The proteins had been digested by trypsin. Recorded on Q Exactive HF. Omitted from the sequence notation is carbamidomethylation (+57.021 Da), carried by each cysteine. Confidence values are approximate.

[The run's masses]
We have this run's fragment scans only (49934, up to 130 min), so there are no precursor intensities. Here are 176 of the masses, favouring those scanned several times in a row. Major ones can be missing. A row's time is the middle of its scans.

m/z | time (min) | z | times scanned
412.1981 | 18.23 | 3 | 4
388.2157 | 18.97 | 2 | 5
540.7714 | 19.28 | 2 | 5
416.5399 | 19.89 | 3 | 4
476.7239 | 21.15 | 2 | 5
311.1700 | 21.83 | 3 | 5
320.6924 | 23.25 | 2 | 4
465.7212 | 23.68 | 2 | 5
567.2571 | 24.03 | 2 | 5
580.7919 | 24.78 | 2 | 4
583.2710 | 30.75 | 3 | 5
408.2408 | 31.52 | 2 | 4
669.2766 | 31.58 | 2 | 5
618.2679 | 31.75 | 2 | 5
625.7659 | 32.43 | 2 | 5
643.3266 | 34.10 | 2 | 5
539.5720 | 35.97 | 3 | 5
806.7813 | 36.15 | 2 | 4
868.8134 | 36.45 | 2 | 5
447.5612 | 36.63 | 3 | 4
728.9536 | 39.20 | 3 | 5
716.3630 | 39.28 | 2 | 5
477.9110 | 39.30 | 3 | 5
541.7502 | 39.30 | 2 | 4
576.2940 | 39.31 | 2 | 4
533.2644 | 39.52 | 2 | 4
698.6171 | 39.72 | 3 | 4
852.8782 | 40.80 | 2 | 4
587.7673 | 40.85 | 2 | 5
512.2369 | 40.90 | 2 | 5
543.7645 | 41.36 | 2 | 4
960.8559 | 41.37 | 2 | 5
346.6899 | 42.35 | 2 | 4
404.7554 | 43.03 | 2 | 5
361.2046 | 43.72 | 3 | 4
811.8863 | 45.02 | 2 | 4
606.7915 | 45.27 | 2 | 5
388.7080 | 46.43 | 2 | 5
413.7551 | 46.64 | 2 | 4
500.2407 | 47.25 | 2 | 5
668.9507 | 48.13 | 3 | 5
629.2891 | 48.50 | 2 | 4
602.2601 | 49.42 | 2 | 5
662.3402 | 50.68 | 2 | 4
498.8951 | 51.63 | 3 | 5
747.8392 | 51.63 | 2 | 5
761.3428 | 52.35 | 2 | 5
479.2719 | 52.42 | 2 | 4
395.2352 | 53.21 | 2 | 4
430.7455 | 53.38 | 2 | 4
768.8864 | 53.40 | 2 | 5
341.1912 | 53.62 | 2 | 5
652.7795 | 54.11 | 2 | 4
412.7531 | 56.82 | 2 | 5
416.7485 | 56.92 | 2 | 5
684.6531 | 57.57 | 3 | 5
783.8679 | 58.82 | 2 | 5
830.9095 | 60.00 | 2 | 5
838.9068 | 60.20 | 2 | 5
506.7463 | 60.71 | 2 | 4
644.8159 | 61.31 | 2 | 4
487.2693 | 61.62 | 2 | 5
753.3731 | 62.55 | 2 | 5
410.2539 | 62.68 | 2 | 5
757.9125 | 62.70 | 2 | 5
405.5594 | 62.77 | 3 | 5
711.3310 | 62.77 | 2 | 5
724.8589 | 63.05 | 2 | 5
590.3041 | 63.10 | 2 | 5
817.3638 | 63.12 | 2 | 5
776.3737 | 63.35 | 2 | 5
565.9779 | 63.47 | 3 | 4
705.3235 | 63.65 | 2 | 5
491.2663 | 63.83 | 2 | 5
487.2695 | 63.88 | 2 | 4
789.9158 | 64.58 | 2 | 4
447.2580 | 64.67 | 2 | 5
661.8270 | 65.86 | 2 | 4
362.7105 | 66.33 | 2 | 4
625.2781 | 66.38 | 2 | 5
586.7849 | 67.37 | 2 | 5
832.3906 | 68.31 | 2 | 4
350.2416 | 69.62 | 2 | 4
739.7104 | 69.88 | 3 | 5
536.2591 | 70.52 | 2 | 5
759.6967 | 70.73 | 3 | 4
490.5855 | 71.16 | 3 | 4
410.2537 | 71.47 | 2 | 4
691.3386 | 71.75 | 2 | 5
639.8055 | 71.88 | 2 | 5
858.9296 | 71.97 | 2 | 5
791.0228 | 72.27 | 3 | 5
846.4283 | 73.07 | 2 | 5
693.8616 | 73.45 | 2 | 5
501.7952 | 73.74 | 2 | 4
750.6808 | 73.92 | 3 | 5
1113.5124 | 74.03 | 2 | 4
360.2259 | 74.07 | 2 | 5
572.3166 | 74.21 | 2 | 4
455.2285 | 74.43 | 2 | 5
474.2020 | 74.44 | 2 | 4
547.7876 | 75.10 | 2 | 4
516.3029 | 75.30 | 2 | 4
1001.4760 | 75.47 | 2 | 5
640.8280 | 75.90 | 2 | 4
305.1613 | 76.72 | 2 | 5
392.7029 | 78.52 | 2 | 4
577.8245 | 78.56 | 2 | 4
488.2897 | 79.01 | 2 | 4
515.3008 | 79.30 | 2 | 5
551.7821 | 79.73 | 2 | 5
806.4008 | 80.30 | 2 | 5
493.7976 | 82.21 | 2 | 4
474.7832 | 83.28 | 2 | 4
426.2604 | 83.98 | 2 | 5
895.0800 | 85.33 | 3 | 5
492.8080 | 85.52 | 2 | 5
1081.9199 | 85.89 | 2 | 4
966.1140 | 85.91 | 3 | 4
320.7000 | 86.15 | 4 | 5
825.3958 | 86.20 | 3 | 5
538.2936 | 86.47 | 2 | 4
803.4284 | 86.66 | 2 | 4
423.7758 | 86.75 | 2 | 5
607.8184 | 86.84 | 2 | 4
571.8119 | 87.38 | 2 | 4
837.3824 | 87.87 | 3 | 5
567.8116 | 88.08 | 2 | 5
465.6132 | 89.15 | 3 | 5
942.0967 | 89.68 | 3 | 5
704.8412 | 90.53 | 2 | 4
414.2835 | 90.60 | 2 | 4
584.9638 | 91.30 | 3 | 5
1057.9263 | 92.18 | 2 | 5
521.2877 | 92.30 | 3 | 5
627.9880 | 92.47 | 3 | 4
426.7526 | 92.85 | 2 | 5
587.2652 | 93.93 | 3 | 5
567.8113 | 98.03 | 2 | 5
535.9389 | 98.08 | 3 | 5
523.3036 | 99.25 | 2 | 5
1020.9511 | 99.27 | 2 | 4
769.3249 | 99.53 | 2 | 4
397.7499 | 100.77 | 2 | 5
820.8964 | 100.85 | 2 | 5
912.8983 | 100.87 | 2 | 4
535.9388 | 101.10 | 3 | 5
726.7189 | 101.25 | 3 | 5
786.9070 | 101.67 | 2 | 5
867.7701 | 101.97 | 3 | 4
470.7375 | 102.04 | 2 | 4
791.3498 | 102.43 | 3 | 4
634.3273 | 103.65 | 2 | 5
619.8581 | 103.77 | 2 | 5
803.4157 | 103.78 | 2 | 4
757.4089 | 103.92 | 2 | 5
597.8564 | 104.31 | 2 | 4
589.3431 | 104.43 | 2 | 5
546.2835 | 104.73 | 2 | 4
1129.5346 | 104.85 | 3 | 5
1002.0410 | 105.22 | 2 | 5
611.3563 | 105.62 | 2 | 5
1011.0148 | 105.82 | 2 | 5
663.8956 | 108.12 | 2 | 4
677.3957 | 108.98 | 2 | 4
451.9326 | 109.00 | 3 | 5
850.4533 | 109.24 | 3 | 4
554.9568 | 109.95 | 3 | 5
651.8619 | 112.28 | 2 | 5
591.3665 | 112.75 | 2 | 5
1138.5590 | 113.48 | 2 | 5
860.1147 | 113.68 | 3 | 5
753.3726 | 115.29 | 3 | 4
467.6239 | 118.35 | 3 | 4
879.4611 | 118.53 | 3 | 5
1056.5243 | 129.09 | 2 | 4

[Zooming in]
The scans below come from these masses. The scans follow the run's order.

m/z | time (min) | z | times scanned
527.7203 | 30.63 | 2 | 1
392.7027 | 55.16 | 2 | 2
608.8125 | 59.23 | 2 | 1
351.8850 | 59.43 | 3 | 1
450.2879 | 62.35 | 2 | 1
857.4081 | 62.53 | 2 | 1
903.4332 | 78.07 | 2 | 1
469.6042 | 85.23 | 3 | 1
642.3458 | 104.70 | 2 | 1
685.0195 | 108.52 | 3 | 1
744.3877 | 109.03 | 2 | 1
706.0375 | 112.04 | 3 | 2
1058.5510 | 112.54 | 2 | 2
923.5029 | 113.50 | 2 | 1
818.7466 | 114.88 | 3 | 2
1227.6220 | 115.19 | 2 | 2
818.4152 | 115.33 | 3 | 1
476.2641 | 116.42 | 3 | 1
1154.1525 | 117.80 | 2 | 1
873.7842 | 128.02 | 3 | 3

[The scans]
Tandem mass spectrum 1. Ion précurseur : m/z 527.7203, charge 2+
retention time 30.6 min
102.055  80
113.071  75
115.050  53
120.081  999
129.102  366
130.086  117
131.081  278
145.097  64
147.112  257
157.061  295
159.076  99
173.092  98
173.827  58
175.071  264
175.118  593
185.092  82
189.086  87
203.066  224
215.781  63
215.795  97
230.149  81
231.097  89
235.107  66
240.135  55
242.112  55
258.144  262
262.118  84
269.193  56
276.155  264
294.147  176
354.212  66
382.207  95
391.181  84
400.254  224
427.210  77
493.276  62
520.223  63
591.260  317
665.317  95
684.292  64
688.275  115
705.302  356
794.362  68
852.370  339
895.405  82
Proposed peptide: SDFNAEDEK
Match probability: 0.99
Annotation: immonium E at 102.055; immonium F at 120.081; y1-H2O at 129.102; y1-NH3 at 130.086; y1 at 147.112; a2 at 175.071; b2 at 203.066; y2-H2O at 258.144; int(FN) at 262.118; y2 at 276.155; y3 at 391.181; y4 at 520.223; y5 at 591.260; y6-NH3 at 688.275; y6 at 705.302; y7 at 852.370

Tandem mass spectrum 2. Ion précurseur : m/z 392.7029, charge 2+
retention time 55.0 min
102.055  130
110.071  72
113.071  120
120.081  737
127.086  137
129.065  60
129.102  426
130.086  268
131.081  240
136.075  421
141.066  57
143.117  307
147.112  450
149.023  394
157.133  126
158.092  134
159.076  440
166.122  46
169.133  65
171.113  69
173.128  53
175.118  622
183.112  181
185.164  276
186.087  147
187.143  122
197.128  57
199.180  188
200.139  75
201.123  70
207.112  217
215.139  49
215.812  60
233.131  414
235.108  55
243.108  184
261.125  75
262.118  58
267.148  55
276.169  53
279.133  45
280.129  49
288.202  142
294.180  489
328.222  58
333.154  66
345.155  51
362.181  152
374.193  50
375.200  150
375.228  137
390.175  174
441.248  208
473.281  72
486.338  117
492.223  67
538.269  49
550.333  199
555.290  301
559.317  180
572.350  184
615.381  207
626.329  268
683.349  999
Proposed peptide: TGANFFK
Match probability: 0.99
Annotation: immonium F at 120.081; y1-H2O at 129.102; y1-NH3 at 130.086; a2 at 131.081; b2-H2O at 141.066; y1 at 147.112; b2 at 159.076; int(GAN) at 243.108; y2-H2O at 276.169; y2 at 294.180; int(ANF) at 333.154; int(GANF) at 390.175; y3 at 441.248; y4-NH3 at 538.269; y4 at 555.290; y5 at 626.329; y6 at 683.349

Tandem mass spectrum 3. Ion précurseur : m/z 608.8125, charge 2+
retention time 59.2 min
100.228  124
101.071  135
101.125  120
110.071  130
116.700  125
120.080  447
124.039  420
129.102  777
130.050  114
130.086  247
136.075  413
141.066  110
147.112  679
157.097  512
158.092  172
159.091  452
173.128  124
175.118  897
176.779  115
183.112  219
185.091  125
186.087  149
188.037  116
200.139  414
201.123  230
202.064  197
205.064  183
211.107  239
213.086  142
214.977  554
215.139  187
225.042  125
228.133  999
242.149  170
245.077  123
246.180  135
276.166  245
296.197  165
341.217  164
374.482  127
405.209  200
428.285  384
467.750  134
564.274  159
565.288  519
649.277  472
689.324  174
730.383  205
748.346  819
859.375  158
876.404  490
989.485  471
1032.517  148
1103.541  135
Proposed peptide: LNLQVEDETR
Match probability: 0.99
Annotation: immonium Q at 101.071; y1-NH3 at 158.092; y1 at 175.118; a2 at 200.139; b2-NH3 at 211.107; b2 at 228.133; y2 at 276.166; b3 at 341.217; y3 at 405.209; y5 at 649.277; y6 at 748.346; y7-NH3 at 859.375; y7 at 876.404; y8 at 989.485; y9 at 1103.541

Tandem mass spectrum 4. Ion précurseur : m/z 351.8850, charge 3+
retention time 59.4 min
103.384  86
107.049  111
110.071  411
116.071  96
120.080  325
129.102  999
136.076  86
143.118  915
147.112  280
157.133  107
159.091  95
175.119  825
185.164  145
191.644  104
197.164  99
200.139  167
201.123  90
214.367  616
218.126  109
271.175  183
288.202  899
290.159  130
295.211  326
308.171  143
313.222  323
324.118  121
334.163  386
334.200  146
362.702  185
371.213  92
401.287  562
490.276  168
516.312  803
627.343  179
Proposed peptide: AKLPQDIIR
Match probability: 0.99
Annotation: y1 at 175.119; b2 at 200.139; y2-NH3 at 271.175; y2 at 288.202; b3-H2O at 295.211; b3 at 313.222; y6-NH3++ at 362.702; y6++ at 371.213; y3 at 401.287; y4 at 516.312; y5-NH3 at 627.343

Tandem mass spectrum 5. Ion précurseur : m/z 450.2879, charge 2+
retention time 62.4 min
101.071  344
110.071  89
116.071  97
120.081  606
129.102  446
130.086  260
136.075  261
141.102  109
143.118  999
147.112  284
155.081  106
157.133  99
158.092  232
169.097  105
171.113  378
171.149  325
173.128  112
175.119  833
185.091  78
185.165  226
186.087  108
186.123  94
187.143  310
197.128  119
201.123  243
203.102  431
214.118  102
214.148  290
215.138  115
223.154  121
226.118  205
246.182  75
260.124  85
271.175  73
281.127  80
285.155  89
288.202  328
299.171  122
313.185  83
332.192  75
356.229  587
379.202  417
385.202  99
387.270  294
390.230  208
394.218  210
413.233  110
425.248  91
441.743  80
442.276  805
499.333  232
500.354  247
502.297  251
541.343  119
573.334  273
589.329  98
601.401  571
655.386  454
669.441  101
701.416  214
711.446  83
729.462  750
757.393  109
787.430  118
Proposed peptide: AVQTLVIR
Match probability: 0.99
Annotation: immonium Q at 101.071; a2 at 143.118; y1-NH3 at 158.092; b2 at 171.113; y1 at 175.119; a3 at 271.175; y2 at 288.202; b3 at 299.171; y6-H2O++ at 356.229; y3 at 387.270; y4 at 500.354; y5 at 601.401; y6-H2O at 711.446; y6 at 729.462

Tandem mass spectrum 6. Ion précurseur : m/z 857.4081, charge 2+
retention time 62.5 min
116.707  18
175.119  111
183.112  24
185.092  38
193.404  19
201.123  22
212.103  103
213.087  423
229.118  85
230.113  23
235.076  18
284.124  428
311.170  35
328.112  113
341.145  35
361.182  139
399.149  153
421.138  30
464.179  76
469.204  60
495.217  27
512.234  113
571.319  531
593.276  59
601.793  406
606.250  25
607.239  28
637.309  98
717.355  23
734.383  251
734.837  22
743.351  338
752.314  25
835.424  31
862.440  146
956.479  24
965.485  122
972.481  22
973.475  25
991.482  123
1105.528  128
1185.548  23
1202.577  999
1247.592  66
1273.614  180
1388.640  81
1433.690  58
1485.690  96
Proposed peptide: no reliable match

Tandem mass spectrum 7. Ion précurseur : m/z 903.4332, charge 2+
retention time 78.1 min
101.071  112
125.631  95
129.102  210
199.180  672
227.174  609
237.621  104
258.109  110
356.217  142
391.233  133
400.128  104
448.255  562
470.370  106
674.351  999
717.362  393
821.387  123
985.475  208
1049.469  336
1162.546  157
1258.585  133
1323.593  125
Proposed peptide: ILEQCLNNM[Oxidation]PEGPFK
Match probability: 0.99
Annotation: immonium Q at 101.071; y1-H2O at 129.102; a2 at 199.180; b2 at 227.174; int(EQ) at 258.109; b3 at 356.217; y3 at 391.233; y4 at 448.255; y6 at 674.351; y7 at 821.387; b8 at 985.475; y9 at 1049.469; y10 at 1162.546; y11-CH4SO at 1258.585

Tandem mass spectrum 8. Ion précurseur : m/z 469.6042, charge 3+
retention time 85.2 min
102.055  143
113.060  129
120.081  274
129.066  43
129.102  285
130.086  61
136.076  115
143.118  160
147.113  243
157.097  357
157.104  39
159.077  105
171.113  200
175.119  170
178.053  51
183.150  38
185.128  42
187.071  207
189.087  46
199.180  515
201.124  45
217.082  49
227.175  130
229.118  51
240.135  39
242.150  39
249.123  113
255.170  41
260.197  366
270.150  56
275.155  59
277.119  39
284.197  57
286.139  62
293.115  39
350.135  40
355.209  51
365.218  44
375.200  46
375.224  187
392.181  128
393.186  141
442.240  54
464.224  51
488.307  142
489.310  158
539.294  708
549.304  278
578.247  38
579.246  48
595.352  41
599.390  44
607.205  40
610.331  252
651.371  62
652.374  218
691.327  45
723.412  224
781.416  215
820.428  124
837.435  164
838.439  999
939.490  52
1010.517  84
Proposed peptide: LLGLASELAPSHAK
Match probability: 0.99
Annotation: immonium E at 102.055; y1-H2O at 129.102; y1-NH3 at 130.086; y1 at 147.113; a2 at 199.180; y2-NH3 at 201.124; b2 at 227.175; int(GLA) at 242.150; y5++ at 270.150; b3 at 284.197; y3 at 355.209; int(APSH) at 393.186; y4 at 442.240; y5 at 539.294; y6 at 610.331; y7 at 723.412; y9 at 939.490; y10 at 1010.517

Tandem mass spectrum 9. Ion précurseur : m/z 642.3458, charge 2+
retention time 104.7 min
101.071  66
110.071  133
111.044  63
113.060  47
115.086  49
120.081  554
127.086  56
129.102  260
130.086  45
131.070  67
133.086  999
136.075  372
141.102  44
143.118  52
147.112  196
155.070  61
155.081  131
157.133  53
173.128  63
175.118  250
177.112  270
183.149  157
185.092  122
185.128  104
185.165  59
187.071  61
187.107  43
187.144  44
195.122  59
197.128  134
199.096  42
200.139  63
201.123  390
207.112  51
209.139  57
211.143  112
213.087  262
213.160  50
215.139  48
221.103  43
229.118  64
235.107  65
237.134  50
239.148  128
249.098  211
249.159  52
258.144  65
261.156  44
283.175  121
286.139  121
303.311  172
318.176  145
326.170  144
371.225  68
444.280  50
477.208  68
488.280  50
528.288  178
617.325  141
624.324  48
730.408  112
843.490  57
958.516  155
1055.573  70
Proposed peptide: DLPDLIEAVGGGK
Match probability: 0.99
Annotation: y1-H2O at 129.102; y1-NH3 at 130.086; y1 at 147.112; y2-NH3 at 187.107; a2 at 201.123; b2 at 229.118; y3 at 261.156; y4 at 318.176; b3 at 326.170; y6 at 488.280; y11++ at 528.288; y7 at 617.325; y8 at 730.408; y9 at 843.490; y10 at 958.516; y11 at 1055.573

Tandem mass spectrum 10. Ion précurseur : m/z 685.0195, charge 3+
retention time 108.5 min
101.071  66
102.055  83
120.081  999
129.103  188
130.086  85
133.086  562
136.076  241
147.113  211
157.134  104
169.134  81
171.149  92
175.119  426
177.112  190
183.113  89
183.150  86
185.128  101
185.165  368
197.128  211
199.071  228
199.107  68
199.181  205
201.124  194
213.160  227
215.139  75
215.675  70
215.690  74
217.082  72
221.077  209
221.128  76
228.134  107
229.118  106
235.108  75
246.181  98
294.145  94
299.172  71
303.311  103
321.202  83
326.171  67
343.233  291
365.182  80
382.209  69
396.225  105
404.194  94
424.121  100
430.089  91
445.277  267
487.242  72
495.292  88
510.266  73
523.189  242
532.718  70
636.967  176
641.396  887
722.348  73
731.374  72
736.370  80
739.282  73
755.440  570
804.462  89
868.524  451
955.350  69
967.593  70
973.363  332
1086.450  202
Proposed peptide: M[Oxidation]EM[Oxidation]VSFSELVLNPVAQVK
Match probability: 0.99
Annotation: immonium Q at 101.071; immonium E at 102.055; immonium F at 120.081; y1-H2O at 129.103; y1-NH3 at 130.086; y1 at 147.113; int(PV-CO) at 169.134; int(LV-CO) at 185.165; int(PV) at 197.128; int(SE-H2O) at 199.071; int(LV) at 213.160; int(SE) at 217.082; int(LN) at 228.134; int(SF) at 235.108; y2 at 246.181; int(VAQ) at 299.172; y6++ at 321.202; int(NPVA) at 382.209; int(PVAQ) at 396.225; b3 at 424.121; y4 at 445.277; int(PVAQV) at 495.292; b4 at 523.189; y6 at 641.396; b6-H2O at 739.282; y7 at 755.440; y8 at 868.524; b8-H2O at 955.350; y9 at 967.593; b8 at 973.363; b9 at 1086.450

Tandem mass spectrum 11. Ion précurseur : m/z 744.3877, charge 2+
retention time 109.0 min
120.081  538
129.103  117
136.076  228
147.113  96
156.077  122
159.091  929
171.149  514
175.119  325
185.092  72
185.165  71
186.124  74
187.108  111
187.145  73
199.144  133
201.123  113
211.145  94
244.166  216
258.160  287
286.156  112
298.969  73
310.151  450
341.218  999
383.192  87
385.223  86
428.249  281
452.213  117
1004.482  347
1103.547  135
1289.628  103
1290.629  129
Proposed peptide: VVWVNEWFSPPK
Match probability: 0.99
Annotation: immonium F at 120.081; y1-H2O at 129.103; y1 at 147.113; immonium W at 159.091; a2 at 171.149; int(SP) at 185.092; b2 at 199.144; y2 at 244.166; int(VW-CO) at 258.160; int(VW) at 286.156; y3 at 341.218; b3 at 385.223; y4 at 428.249; y8 at 1004.482; y9 at 1103.547; y10 at 1289.628; y10 isotope at 1290.629

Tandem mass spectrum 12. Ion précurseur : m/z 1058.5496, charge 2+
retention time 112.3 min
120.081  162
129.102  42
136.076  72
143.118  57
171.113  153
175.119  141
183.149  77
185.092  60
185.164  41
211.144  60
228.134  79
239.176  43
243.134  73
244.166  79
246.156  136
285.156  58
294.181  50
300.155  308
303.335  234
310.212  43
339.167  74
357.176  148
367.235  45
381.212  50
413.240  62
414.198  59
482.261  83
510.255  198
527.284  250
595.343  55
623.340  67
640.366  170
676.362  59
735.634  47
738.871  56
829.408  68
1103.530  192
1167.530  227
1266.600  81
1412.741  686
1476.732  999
Proposed peptide: GIELNIPLVSAAM[Oxidation]DTVTEAR
Match probability: 0.99
Annotation: a2 at 143.118; b2 at 171.113; y1 at 175.119; int(IP-CO) at 183.149; int(IP) at 211.144; int(LN) at 228.134; int(IE) at 243.134; y2 at 246.156; b3 at 300.155; int(PLV) at 310.212; int(ELN-H2O) at 339.167; int(ELN) at 357.176; b4 at 413.240; b5-NH3 at 510.255; b5 at 527.284; b6-NH3 at 623.340; b6 at 640.366; y6 at 676.362; y14++ at 738.871; y11-CH4SO at 1103.530; y11 at 1167.530; y12 at 1266.600; y14-CH4SO at 1412.741; y14 at 1476.732

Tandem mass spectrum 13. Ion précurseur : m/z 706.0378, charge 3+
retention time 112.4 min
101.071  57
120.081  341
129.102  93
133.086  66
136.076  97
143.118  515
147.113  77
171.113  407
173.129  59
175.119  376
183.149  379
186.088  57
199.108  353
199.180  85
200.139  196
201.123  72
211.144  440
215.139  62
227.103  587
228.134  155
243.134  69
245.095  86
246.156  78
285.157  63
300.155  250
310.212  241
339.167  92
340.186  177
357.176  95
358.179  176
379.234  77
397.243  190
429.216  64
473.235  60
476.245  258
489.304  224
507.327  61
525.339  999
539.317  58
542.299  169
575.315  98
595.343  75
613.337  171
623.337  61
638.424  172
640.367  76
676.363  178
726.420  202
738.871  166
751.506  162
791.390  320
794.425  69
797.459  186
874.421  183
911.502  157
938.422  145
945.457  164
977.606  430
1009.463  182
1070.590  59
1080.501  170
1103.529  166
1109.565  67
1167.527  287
Same neutral mass as scan 12, in a different charge state and at about the same time. The peaks in common include scan 12's b2, b3, b6, y1, y2, y6, y11 and y14++.
Proposed peptide: GIELNIPLVSAAM[Oxidation]DTVTEAR
Match probability: 0.99
Annotation: a2 at 143.118; b2 at 171.113; y1 at 175.119; y2 at 246.156; b3 at 300.155; int(PLV) at 310.212; int(ELN-H2O) at 339.167; int(ELN) at 357.176; int(PLVS) at 397.243; y4 at 476.245; int(PLVSAA) at 539.317; y5 at 575.315; b6-NH3 at 623.337; b6 at 640.367; y6 at 676.363; y14++ at 738.871; y7 at 791.390; y8-CH4SO at 874.421; y8 at 938.422; y9 at 1009.463; y10 at 1080.501; y11-CH4SO at 1103.529; y11 at 1167.527
Probably mixed in: APM[Oxidation]ILALANPEPEILPPLAK, 3+, precursor 705.40. Ions: y1 at 147.113; b4 at 429.216; y5 at 525.339; b5 at 542.299; b6 at 613.337; y6 at 638.424; b7 at 726.420; y7 at 751.506; b8 at 797.459; b9 at 911.502; y9 at 977.606

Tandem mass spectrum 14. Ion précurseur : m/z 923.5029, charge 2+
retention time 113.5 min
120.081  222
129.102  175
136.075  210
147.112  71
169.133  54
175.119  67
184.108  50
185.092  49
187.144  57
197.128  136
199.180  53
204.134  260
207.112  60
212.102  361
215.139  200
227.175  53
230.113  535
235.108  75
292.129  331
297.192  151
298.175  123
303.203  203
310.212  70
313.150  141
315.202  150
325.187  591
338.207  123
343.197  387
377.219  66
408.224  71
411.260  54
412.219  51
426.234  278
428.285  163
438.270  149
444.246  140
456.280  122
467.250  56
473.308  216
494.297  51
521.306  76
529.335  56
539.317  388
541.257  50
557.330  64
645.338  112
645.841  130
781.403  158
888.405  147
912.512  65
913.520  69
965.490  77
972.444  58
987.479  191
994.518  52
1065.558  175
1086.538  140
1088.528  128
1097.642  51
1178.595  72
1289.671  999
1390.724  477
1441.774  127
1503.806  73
Proposed peptide: GATLLTPNLSEFEAVVGK
Match probability: 0.99
Annotation: immonium F at 120.081; y1-H2O at 129.102; y1 at 147.112; int(TL-CO) at 187.144; int(TL-H2O) at 197.128; int(LL-CO) at 199.180; y2 at 204.134; b3-H2O at 212.102; int(TL) at 215.139; int(LL) at 227.175; b3 at 230.113; y3 at 303.203; int(TPN) at 313.150; a4 at 315.202; b4-H2O at 325.187; b4 at 343.197; int(PNLS) at 412.219; int(LTPN) at 426.234; a5 at 428.285; b5-H2O at 438.270; b5 at 456.280; y5 at 473.308; a6 at 529.335; b6-H2O at 539.317; b6 at 557.330; y12++ at 645.338; y12++ isotope at 645.841; y9 at 965.490; y12 at 1289.671; y13 at 1390.724; y14 at 1503.806

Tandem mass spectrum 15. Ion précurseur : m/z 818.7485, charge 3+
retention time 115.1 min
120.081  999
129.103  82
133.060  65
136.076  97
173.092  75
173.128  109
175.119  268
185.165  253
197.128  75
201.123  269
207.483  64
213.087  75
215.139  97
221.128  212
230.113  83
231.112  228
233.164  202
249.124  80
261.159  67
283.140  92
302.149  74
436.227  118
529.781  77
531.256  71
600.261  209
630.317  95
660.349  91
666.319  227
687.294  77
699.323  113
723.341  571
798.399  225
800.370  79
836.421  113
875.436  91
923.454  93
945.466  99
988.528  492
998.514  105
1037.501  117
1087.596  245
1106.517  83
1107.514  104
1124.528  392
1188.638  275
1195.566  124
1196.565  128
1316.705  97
Proposed peptide: ISPN[Deamidated]SSNVVVFLASNSLGTEFNR isolated at M+1
Match probability: 0.45
Other possibilities: ISPNSSN[Deamidated]VVVFLASNSLGTEFNR isolated at M+1, 0.45
Annotation for the first candidate: immonium F at 120.081; a2 at 173.128; y1 at 175.119; b2 at 201.123; int(PN[Deamidated]) at 213.087; int(FL-CO) at 233.164; int(FL) at 261.159; y4++ at 283.140; y3 at 436.227; int(PN[Deamidated]SSNV) at 600.261; y5 at 666.319; y6 at 723.341; b8 at 800.370; y7 at 836.421; y8 at 923.454; b10 at 998.514; y9 at 1037.501; y10-H2O at 1106.517; y10-NH3 at 1107.514; y10 at 1124.528; y11 at 1195.566; y11 isotope at 1196.565

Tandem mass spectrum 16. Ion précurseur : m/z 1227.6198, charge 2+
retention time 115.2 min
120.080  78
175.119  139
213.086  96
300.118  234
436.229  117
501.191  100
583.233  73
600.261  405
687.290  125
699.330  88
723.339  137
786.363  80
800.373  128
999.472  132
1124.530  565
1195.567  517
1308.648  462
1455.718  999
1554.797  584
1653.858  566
Proposed peptide: ISPN[Deamidated]SSNVVVFLASNSLGTEFNR isolated at M+1
Match probability: 0.55
Other possibilities: ISPNSSN[Deamidated]VVVFLASNSLGTEFNR isolated at M+1, 0.30
Annotation for the first candidate: immonium F at 120.080; y1 at 175.119; int(PN[Deamidated]) at 213.086; int(SPN[Deamidated]) at 300.118; y3 at 436.229; int(PN[Deamidated]SSN) at 501.191; int(PN[Deamidated]SSNV) at 600.261; y6 at 723.339; b8 at 800.373; y10 at 1124.530; y11 at 1195.567; y12 at 1308.648; y13 at 1455.718; y14 at 1554.797; y15 at 1653.858

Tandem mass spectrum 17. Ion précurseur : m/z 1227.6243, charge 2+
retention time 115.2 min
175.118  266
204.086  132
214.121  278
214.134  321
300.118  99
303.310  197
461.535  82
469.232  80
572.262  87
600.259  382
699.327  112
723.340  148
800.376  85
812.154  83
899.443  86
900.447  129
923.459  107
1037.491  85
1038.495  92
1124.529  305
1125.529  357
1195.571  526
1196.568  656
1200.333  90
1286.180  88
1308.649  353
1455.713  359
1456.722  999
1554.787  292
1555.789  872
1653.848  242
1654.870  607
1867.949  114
Proposed peptide: ISPNSSN[Deamidated]VVVFLASNSLGTEFNR isolated at M+1
Match probability: 0.75
Other possibilities: ISPN[Deamidated]SSNVVVFLASNSLGTEFNR isolated at M+1, 0.15
Annotation for the first candidate: y1 at 175.118; int(PNSSN[Deamidated]V) at 600.259; y6 at 723.340; b8 at 800.376; b9 at 899.443; b9 isotope at 900.447; y8 at 923.459; y9 at 1037.491; y9 isotope at 1038.495; y10 at 1124.529; y10 isotope at 1125.529; y11 at 1195.571; y11 isotope at 1196.568; y12 at 1308.649; y13 at 1455.713; y13 isotope at 1456.722; y14 at 1554.787; y14 isotope at 1555.789; y15 at 1653.848; y17 at 1867.949

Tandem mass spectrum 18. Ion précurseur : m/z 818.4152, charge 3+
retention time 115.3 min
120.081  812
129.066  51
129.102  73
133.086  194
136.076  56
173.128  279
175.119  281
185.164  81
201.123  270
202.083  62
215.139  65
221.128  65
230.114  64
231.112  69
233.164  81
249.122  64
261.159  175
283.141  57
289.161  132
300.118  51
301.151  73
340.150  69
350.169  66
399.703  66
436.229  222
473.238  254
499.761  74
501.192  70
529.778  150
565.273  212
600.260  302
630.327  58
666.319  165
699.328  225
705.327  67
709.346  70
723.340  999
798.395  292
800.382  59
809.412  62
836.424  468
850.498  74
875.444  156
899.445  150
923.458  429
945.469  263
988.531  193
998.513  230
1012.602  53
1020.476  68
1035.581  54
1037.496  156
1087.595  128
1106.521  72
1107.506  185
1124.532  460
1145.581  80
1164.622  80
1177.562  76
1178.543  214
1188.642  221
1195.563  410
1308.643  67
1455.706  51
Proposed peptide: ISPNSSN[Deamidated]VVVFLASNSLGTEFNR
Match probability: 0.50
Other possibilities: ISPN[Deamidated]SSNVVVFLASNSLGTEFNR, 0.45
The site of the modification is ambiguous.
Annotation for the first candidate: immonium F at 120.081; a2 at 173.128; y1 at 175.119; b2 at 201.123; int(NS) at 202.083; int(FL-CO) at 233.164; int(FL) at 261.159; y4++ at 283.141; y2 at 289.161; y3 at 436.229; int(PNSSN[Deamidated]) at 501.192; y4 at 565.273; int(PNSSN[Deamidated]V) at 600.260; y5 at 666.319; y6-H2O at 705.327; y6 at 723.340; b8 at 800.382; y7 at 836.424; b9 at 899.445; y8 at 923.458; b10 at 998.513; y9-NH3 at 1020.476; y9 at 1037.496; y10-H2O at 1106.521; y10-NH3 at 1107.506; y10 at 1124.532; b11 at 1145.581; y11-H2O at 1177.562; y11-NH3 at 1178.543; y11 at 1195.563; y12 at 1308.643; y13 at 1455.706

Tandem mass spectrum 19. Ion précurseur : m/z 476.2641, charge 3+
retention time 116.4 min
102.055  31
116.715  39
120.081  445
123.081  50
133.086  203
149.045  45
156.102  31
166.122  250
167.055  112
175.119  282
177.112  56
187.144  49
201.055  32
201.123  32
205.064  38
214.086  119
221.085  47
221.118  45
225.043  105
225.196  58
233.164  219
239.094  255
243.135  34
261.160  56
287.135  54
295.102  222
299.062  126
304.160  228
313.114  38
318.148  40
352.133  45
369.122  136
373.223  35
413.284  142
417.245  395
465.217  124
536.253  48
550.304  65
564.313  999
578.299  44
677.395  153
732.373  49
Proposed peptide: IFM[Oxidation]GLATIFLER
Match probability: 0.99
Annotation: immonium E at 102.055; immonium F at 120.081; y1 at 175.119; int(M[Oxidation]G) at 205.064; a2 at 233.164; int(LE) at 243.135; b2 at 261.160; y2-NH3 at 287.135; y2 at 304.160; int(M[Oxidation]GL) at 318.148; int(FM[Oxidation]G) at 352.133; y3 at 417.245; b4 at 465.217; a5 at 550.304; y4 at 564.313; b5 at 578.299; y5 at 677.395; b7-H2O at 732.373

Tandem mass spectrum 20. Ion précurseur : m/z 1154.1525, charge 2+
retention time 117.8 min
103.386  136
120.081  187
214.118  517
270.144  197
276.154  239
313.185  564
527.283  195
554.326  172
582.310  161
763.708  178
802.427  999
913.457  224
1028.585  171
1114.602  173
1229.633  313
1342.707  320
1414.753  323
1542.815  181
Proposed peptide: VNVLQLNLALDALQPATSAVKE
Match probability: 0.90
Annotation: b2 at 214.118; int(PAT) at 270.144; y2 at 276.154; b3 at 313.185; int(PATSAV) at 527.283; b5 at 554.326; y8 at 802.427; y9-NH3 at 913.457; y11 at 1114.602; y12 at 1229.633; y13 at 1342.707

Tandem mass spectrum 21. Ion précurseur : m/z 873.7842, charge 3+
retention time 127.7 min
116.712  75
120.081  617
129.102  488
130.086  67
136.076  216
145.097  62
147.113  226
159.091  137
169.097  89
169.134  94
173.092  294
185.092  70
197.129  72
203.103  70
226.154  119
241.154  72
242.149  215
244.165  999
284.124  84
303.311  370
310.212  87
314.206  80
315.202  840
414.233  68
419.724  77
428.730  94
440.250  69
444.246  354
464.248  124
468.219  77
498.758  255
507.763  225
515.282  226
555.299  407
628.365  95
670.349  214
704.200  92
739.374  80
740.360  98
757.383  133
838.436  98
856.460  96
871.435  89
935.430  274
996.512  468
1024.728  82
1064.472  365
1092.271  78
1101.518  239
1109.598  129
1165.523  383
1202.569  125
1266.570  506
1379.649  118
Proposed peptide: TALQNAASVASLLLTTECM[Oxidation]IAEAPK
Match probability: 0.99
Annotation: y1-H2O at 129.102; y1-NH3 at 130.086; a2 at 145.097; y1 at 147.113; int(AP) at 169.097; b2 at 173.092; int(TT-H2O) at 185.092; int(TT) at 203.103; y2-H2O at 226.154; int(LQ) at 242.149; y2 at 244.165; int(SLL) at 314.206; y3 at 315.202; b4 at 414.233; y4 at 444.246; y8++ at 468.219; y5 at 515.282; y6 at 628.365; b7 at 670.349; b8-H2O at 739.374; b8-NH3 at 740.360; b8 at 757.383; b9-H2O at 838.436; y8-CH4SO at 871.435; y8 at 935.430; b11-H2O at 996.512; y9 at 1064.472; y10-CH4SO at 1101.518; b12-H2O at 1109.598; y10 at 1165.523; y11-CH4SO at 1202.569; y11 at 1266.570; y12 at 1379.649

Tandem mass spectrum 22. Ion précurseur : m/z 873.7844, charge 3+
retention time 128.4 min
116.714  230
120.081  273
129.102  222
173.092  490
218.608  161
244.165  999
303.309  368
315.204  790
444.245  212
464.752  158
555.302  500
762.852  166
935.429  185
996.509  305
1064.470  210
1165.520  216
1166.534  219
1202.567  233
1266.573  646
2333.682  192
Same precursor as scan 21. The peaks in common include scan 21's b2, y2, y3, y4, y8, y9, y10 and y11.
Proposed peptide: TALQNAASVASLLLTTECM[Oxidation]IAEAPK
Match probability: 0.90
Annotation: y1-H2O at 129.102; b2 at 173.092; y2 at 244.165; y3 at 315.204; y4 at 444.245; y8 at 935.429; b11-H2O at 996.509; y9 at 1064.470; y10 at 1165.520; y11-CH4SO at 1202.567; y11 at 1266.573

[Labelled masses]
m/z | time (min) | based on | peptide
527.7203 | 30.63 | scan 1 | SDFNAEDEK
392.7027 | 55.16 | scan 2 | TGANFFK
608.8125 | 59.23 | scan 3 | LNLQVEDETR
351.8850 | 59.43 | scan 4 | AKLPQDIIR
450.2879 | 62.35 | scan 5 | AVQTLVIR
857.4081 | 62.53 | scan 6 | unassigned
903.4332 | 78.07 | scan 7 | ILEQCLNNM[Oxidation]PEGPFK
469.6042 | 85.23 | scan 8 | LLGLASELAPSHAK
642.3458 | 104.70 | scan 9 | DLPDLIEAVGGGK
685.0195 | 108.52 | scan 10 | M[Oxidation]EM[Oxidation]VSFSELVLNPVAQVK
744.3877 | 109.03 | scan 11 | VVWVNEWFSPPK
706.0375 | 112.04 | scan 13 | GIELNIPLVSAAM[Oxidation]DTVTEAR
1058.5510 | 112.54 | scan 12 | GIELNIPLVSAAM[Oxidation]DTVTEAR
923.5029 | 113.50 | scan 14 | GATLLTPNLSEFEAVVGK
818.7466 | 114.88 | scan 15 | ISPN[Deamidated]SSNVVVFLASNSLGTEFNR isolated at M+1 (uncertain)
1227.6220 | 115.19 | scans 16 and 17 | ISPNSSN[Deamidated]VVVFLASNSLGTEFNR isolated at M+1 (uncertain)
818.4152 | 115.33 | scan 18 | ISPNSSN[Deamidated]VVVFLASNSLGTEFNR (site uncertain)
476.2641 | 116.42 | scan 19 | IFM[Oxidation]GLATIFLER
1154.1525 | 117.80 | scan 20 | VNVLQLNLALDALQPATSAVKE
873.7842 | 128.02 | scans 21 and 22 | TALQNAASVASLLLTTECM[Oxidation]IAEAPK